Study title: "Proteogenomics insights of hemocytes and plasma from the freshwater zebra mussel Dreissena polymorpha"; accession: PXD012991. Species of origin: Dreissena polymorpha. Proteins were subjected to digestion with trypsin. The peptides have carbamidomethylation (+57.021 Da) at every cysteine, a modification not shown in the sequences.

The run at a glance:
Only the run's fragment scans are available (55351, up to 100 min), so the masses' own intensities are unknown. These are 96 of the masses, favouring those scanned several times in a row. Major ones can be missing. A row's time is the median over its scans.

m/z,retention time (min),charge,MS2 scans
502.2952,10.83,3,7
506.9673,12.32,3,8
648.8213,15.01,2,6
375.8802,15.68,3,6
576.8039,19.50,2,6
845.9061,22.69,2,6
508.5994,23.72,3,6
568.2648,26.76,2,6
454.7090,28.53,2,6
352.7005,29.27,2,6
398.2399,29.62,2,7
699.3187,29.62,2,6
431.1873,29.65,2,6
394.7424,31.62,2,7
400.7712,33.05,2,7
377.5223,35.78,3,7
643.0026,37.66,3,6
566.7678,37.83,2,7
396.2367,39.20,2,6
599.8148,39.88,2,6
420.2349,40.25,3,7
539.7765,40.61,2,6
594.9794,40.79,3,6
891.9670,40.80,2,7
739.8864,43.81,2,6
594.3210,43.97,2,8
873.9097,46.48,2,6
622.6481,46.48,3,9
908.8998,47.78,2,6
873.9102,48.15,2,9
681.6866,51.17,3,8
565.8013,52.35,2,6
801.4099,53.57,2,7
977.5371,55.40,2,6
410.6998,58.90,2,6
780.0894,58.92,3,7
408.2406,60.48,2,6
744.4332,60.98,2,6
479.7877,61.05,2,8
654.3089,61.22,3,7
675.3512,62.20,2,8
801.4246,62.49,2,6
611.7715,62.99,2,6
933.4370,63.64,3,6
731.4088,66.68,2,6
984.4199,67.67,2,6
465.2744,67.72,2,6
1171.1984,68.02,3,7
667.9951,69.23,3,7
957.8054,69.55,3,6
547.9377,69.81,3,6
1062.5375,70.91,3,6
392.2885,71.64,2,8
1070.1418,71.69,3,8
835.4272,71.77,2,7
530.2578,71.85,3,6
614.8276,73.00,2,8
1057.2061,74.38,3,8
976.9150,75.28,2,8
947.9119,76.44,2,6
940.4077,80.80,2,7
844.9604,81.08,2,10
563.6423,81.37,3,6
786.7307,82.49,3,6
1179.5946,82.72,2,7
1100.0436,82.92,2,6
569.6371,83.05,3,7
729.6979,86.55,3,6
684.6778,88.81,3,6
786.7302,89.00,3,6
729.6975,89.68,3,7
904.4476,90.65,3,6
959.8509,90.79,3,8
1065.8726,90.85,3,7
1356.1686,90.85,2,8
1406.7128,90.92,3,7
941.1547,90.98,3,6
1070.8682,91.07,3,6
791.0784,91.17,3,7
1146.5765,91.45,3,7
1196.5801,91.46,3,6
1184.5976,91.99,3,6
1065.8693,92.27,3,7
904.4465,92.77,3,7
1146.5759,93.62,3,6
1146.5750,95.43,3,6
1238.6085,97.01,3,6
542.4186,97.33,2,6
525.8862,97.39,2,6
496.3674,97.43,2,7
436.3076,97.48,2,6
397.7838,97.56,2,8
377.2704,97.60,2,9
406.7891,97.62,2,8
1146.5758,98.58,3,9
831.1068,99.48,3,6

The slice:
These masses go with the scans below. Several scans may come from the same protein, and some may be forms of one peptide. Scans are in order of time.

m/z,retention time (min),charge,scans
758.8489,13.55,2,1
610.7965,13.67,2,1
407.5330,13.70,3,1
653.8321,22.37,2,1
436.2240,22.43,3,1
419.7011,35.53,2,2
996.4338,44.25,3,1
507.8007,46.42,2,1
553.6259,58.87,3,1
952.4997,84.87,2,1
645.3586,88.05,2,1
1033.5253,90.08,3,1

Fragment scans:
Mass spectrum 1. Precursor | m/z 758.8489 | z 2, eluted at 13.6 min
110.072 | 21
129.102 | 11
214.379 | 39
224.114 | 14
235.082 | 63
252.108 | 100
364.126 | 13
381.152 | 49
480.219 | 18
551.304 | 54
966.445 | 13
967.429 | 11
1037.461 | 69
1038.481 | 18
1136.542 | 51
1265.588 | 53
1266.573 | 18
Assigned peaks:
551.304: y5
966.445: y9
1136.542: y11
1265.588: y12
252.108: b2
381.152: b3
480.219: b4
235.082: b2-NH3
364.126: b3-NH3
224.114: a2
110.072: immonium H
Likeliest peptide: NHEVANADDAHAPR (0.90)
Source protein: EamA domain-containing protein (DPMN_128305, A0A9D4JWA4)

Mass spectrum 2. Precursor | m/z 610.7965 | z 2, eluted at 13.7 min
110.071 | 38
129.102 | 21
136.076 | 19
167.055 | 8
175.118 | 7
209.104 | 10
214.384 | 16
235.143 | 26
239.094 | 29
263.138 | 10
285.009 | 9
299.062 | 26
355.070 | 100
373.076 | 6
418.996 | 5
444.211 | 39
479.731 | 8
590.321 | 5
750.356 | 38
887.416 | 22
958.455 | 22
Assigned peaks:
175.118: y1
590.321: y5
750.356: y6
887.416: y7
444.211: y7^2
958.455: y8
479.731: y8^2
263.138: b2
235.143: a2
209.104: int AH
110.071: immonium H
136.076: immonium Y
Likeliest peptide: VYAHCTNTVR (0.99)
Source protein: Heparanase (DPMN_166276, A0A9D4EYP1)

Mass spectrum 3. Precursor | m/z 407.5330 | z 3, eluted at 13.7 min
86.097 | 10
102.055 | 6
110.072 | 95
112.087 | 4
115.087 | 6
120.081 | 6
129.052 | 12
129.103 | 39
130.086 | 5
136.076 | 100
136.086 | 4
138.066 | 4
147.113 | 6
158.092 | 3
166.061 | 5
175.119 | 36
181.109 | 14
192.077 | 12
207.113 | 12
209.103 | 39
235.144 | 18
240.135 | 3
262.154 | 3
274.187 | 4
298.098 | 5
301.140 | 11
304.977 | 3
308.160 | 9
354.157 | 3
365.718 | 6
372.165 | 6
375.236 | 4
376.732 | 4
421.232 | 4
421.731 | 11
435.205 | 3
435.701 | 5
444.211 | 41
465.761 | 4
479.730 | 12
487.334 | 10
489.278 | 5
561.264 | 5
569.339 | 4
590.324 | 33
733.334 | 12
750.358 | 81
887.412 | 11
The same neutral mass as scan 2, at another charge and at about the same time. Recurring here: that scan's y1, y5, y6, y7, y7^2 and y8^2.
Assigned peaks:
175.119: y1
274.187: y2
375.236: y3
489.278: y4
590.324: y5
750.358: y6
887.412: y7
444.211: y7^2
479.730: y8^2
561.264: y9^2
158.092: y1-NH3
733.334: y6-NH3
435.205: y7-H2O^2
435.701: y7-NH3^2
235.144: a2
181.109: int AH-CO
209.103: int AH
298.098: int HC
372.165: int YAH
110.072: immonium H
112.087: immonium R-NH3
136.076: immonium Y
Likeliest peptide: VYAHCTNTVR (0.99)
Source protein: Heparanase (DPMN_166276, A0A9D4EYP1)

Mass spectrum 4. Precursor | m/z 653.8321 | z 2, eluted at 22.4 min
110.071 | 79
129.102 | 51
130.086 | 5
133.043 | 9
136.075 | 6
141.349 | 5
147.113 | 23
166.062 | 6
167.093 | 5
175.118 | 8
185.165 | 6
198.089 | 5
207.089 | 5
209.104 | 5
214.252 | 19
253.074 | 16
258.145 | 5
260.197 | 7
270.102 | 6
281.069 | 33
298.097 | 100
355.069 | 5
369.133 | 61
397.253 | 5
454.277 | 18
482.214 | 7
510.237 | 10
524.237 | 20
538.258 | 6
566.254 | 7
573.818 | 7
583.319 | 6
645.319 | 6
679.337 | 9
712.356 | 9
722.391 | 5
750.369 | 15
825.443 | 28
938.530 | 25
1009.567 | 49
Assigned peaks:
147.113: y1
260.197: y2
397.253: y3
454.277: y4
583.319: y5
712.356: y6
825.443: y7
938.530: y8
1009.567: y9
573.818: y10^2
298.097: b2
369.133: b3
482.214: b4
524.237: b9^2
129.102: y1-H2O
130.086: y1-NH3
133.043: a1
270.102: a2
645.319: prec-NH3^2
209.104: int HA
110.071: immonium H
Likeliest peptide: CHAIIEEGHIK (0.99)
Source protein: LIM zinc-binding domain-containing protein (DPMN_151155, A0A9D4J712)

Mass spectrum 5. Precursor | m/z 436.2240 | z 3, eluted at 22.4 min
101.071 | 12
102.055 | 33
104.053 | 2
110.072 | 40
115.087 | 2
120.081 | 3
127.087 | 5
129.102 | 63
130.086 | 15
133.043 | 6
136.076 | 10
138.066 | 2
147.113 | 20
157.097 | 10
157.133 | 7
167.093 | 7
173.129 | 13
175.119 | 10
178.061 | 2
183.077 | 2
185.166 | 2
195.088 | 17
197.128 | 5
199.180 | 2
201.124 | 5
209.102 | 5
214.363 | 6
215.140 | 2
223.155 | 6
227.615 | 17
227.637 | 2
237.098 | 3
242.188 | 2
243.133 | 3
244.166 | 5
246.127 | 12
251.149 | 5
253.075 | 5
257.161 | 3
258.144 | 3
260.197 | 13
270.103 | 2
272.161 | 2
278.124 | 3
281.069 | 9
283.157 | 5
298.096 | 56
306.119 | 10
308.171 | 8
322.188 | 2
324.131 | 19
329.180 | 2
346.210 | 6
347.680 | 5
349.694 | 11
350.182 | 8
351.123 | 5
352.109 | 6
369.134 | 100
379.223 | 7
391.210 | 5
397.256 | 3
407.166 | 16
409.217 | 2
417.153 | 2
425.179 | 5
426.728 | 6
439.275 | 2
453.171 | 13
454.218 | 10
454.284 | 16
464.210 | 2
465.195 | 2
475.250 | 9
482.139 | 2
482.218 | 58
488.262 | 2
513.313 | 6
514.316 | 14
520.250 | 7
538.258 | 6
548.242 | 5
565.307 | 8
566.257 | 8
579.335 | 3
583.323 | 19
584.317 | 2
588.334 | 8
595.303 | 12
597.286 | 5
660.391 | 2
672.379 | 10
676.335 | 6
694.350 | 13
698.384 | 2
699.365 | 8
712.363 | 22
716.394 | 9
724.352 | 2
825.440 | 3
Same neutral mass as scan 4, at another charge and at about the same time. Recurring here: that scan's b3, b4, y1, y2, y3, y5, y6 and y7.
Assigned peaks:
147.113: y1
260.197: y2
397.256: y3
583.323: y5
712.363: y6
825.440: y7
298.096: b2
369.134: b3
482.218: b4
595.303: b5
129.102: y1-H2O
130.086: y1-NH3
242.188: y2-H2O
565.307: y5-H2O
283.157: y5-H2O^2
694.350: y6-H2O
347.680: y6-H2O^2
351.123: b3-H2O
464.210: b4-H2O
133.043: a1
270.103: a2
167.093: int GH-CO
195.088: int GH
209.102: int HA
215.140: int IE-CO
223.155: int HI-CO
243.133: int IE
251.149: int HI
306.119: int EGH-H2O
308.171: int GHI
322.188: int HAI
324.131: int EGH
453.171: int EEGH
102.055: immonium E
110.072: immonium H
Likeliest peptide: CHAIIEEGHIK (0.99)
Source protein: LIM zinc-binding domain-containing protein (DPMN_151155, A0A9D4J712)

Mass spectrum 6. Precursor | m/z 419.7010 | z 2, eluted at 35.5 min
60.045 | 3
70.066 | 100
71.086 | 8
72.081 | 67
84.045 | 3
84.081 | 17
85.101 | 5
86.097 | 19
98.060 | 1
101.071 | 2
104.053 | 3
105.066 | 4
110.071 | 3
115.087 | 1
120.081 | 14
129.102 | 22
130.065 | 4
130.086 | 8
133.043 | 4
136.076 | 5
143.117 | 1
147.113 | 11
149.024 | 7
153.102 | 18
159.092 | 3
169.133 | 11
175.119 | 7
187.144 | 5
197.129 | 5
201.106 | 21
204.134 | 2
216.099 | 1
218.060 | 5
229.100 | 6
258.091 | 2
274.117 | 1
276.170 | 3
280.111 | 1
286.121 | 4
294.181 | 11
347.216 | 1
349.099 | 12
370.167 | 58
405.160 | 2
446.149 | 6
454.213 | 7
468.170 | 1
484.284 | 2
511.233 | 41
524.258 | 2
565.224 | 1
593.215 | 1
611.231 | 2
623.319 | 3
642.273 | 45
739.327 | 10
Assigned peaks: none
Likeliest peptide: not identified

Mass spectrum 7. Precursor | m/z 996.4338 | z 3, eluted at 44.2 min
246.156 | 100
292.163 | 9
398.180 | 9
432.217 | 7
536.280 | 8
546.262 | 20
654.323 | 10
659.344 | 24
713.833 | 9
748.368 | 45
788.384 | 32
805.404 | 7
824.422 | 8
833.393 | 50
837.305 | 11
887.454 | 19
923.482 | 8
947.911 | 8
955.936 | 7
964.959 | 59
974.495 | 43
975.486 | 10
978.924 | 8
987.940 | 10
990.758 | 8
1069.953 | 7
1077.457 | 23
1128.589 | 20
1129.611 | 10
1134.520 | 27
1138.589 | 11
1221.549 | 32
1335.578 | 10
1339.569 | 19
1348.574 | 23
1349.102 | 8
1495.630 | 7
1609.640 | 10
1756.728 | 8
Assigned peaks:
246.156: y2
432.217: y4
546.262: y5
659.344: y6
788.384: y7
887.454: y8
974.495: y9
1134.520: y10
1221.549: y11
1335.578: y12
1495.630: y13
1609.640: y14
1756.728: y15
1077.457: y18^2
292.163: b2
833.393: b7
1339.569: y23-NH3^2
398.180: int HPY
Likeliest peptide: YKGEAFHPYHFNCNSCSVELNADAR at M+1 (0.90); alternatively YKGEAFHPYHFN[Deamidated]CNSCSVELNADAR (0.10)
Source protein: LIM zinc-binding domain-containing protein (DPMN_151155, A0A9D4J712)

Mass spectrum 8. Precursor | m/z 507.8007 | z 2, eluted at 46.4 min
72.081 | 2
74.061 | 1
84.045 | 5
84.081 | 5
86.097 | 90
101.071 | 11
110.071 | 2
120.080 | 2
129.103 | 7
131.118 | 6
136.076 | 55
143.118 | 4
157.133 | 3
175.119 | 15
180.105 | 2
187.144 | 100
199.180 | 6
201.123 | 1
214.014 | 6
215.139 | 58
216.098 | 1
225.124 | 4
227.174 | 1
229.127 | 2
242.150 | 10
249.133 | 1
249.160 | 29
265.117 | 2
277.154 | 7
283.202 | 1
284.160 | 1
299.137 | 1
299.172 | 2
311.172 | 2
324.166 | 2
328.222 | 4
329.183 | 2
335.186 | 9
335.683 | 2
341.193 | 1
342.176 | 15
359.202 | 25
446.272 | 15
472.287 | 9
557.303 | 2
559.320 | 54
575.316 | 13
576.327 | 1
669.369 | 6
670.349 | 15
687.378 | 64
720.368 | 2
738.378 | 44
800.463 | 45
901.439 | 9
Assigned peaks:
175.119: y1
687.378: y6
800.463: y7
215.139: b2
328.222: b3
669.369: y6-H2O
670.349: y6-NH3
335.186: y6-H2O^2
335.683: y6-NH3^2
187.144: a2
199.180: int LI-CO
227.174: int LI
311.172: int TIN-H2O
329.183: int TIN
74.061: immonium T
86.097: immonium L/I
Likeliest peptide: ITINDGLIR (0.40)
Source protein: Uncharacterized protein (DPMN_029799, A0A9D4RHR1), if the peptide is right
Likely co-fragmented peptide: LYYESLAR/2 at m/z 507.77, with b2 277.154, y4 446.272, y5 575.316, y6 738.378, y7 901.439

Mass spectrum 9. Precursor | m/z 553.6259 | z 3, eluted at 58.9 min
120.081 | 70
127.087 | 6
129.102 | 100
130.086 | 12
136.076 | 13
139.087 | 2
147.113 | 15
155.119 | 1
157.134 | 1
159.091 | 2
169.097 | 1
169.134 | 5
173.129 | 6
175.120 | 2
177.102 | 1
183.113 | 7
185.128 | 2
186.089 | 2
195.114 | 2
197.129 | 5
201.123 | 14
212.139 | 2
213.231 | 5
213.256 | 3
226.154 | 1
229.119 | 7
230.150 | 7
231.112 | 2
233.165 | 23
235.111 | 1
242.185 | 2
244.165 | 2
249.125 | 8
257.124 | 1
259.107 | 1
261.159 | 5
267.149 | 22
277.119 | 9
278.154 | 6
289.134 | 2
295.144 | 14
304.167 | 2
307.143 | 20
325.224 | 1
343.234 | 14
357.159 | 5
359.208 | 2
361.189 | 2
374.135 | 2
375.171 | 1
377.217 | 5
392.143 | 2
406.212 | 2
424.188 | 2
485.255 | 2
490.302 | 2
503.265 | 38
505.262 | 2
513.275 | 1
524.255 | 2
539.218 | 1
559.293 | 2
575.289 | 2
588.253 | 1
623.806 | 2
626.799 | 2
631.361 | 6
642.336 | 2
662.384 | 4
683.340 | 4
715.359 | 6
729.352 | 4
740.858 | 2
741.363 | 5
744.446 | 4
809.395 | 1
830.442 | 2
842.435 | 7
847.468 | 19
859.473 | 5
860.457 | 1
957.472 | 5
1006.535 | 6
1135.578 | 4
Assigned peaks:
147.113: y1
307.143: y2
406.212: y3
503.265: y4
631.361: y5
744.446: y6
859.473: y7
1006.535: y8
1135.578: y9
715.359: y11^2
230.150: b2
377.217: b3
129.102: y1-H2O
130.086: y1-NH3
289.134: y2-H2O
485.255: y4-H2O
842.435: y7-NH3
559.293: y9-H2O^2
212.139: b2-H2O
359.208: b3-H2O
325.224: int KPV
357.159: int PVC
374.135: int EFD-H2O
392.143: int EFD
424.188: int FFE
120.081: immonium F
Likeliest peptide: TKFFEFDLKPVCK (0.99)
Source protein: LIM zinc-binding domain-containing protein (DPMN_151155, A0A9D4J712)

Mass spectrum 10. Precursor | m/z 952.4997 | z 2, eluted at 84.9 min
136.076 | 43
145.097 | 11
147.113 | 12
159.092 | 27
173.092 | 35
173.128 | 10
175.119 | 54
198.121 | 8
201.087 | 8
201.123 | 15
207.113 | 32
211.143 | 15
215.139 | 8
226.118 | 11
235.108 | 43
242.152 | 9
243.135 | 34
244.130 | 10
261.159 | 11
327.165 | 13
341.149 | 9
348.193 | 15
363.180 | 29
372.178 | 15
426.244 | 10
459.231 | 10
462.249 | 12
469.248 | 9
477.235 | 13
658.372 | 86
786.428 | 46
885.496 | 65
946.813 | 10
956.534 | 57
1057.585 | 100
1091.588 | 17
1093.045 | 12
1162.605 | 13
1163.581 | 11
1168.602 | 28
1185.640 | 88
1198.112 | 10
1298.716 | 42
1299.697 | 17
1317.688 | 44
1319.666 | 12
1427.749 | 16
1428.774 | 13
Assigned peaks:
175.119: y1
363.180: y3
462.249: y4
658.372: y6
786.428: y7
885.496: y8
956.534: y9
1057.585: y10
1185.640: y11
1298.716: y12
1427.749: y13
235.108: b2
348.193: b3
477.235: b4
1168.602: y11-NH3
207.113: a2
145.097: int TA-CO
173.092: int TA
215.139: int LE-CO
226.118: int QP
242.152: int LQ
243.135: int LE
261.159: int FL
372.178: int LEE
Likeliest peptide: SFLEELQTAVQPVVMGR (0.99)
Source protein: Vacuolar protein sorting-associated protein 45 (DPMN_114455, A0A9D4KJG1)

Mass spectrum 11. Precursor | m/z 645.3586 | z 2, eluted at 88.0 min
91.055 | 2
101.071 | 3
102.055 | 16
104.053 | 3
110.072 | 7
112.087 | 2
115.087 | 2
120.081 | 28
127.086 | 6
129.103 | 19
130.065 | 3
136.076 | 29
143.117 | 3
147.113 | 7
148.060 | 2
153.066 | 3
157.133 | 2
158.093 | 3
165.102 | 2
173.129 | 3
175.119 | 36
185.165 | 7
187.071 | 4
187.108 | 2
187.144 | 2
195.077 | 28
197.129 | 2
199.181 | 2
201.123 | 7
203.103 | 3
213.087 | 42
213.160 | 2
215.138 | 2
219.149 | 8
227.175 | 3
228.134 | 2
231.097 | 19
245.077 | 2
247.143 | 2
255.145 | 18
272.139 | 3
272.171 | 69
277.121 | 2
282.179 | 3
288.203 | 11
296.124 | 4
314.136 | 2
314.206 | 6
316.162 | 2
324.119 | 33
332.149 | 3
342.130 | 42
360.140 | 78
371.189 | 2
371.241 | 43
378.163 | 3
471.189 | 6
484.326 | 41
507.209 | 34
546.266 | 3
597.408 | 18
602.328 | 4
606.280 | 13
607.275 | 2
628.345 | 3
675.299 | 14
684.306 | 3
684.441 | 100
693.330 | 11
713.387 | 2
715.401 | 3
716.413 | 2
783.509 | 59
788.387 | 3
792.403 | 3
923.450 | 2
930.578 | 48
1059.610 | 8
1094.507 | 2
Assigned peaks:
175.119: y1
272.171: y2
371.241: y3
484.326: y4
597.408: y5
684.441: y6
783.509: y7
930.578: y8
231.097: b2
360.140: b3
507.209: b4
606.280: b5
158.093: y1-NH3
255.145: y2-NH3
213.087: b2-H2O
342.130: b3-H2O
675.299: b6-H2O
788.387: b7-H2O
102.055: a1
203.103: a2
332.149: a3
173.129: int SI-CO
187.108: int VS
197.129: int VP
199.181: int IL-CO
201.123: int SI
219.149: int FV-CO
227.175: int IL
247.143: int FV
314.206: int SIL
378.163: int TEF
112.087: immonium R-NH3
120.081: immonium F
Likeliest peptide: [Acetyl]-STEFVSILVPR (0.99)
Source protein: Serine/threonine-protein phosphatase (DPMN_012559, A0A9D4S2X8)
Likely co-fragmented peptide: VISSILLLGNMVFQQDR/3 at m/z 645.03, with b2 213.160, y4 546.266, y5 693.330, y6 792.403, y9 1094.507

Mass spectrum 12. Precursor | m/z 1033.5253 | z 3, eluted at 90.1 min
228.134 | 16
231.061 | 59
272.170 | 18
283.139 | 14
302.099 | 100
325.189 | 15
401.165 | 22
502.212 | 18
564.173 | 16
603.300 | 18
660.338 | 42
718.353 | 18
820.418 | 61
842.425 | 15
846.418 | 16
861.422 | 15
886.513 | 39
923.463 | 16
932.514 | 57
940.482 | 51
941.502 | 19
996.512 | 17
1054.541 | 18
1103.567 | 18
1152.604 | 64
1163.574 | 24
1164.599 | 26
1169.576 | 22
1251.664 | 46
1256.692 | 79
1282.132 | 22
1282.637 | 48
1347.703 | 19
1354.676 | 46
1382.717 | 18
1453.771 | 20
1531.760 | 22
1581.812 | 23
Assigned peaks:
660.338: y6
886.513: y8
1152.604: y10
1251.664: y11
1382.717: y12
1453.771: y13
1581.812: y14
923.463: y16^2
231.061: b2
302.099: b3
401.165: b4
502.212: b5
1354.676: b12
1163.574: b20^2
228.134: int LN
Likeliest peptide: DDAVTPILNQWTYQAMVHELLGISNNR (0.90)
Source protein: Vacuolar protein sorting-associated protein 45 (DPMN_114455, A0A9D4KJG1)

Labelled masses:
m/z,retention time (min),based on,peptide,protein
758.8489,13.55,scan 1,NHEVANADDAHAPR,EamA domain-containing protein (A0A9D4JWA4)
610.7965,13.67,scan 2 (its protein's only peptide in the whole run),VYAHCTNTVR,Heparanase (A0A9D4EYP1) (rests on one peptide)
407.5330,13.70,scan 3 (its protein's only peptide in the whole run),VYAHCTNTVR,Heparanase (A0A9D4EYP1) (rests on one peptide)
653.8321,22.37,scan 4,CHAIIEEGHIK,LIM zinc-binding domain-containing protein (A0A9D4J712)
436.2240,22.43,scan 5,CHAIIEEGHIK,LIM zinc-binding domain-containing protein (A0A9D4J712)
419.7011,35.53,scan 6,unknown,-
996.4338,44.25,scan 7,YKGEAFHPYHFNCNSCSVELNADAR at M+1,LIM zinc-binding domain-containing protein (A0A9D4J712)
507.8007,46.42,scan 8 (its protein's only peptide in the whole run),ITINDGLIR (only a guess),"Uncharacterized protein (A0A9D4RHR1), if the peptide is right (rests on one peptide)"
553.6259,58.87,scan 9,TKFFEFDLKPVCK,LIM zinc-binding domain-containing protein (A0A9D4J712)
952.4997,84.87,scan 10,SFLEELQTAVQPVVMGR,Vacuolar protein sorting-associated protein 45 (A0A9D4KJG1)
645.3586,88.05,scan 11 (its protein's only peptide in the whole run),[Acetyl]-STEFVSILVPR,Serine/threonine-protein phosphatase (A0A9D4S2X8) (rests on one peptide)
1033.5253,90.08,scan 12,DDAVTPILNQWTYQAMVHELLGISNNR,Vacuolar protein sorting-associated protein 45 (A0A9D4KJG1)

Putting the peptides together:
- Scans 4, 5, 7 and 9: 3 peptides of LIM zinc-binding domain-containing protein (DPMN_151155, A0A9D4J712). These scans cover residues 1958-1993 and 2109-2121 of its 2145 residues.
- Scans 10 and 12: 2 peptides of Vacuolar protein sorting-associated protein 45 (DPMN_114455, A0A9D4KJG1). These scans cover residues 207-233 and 528-544 of its 550 residues.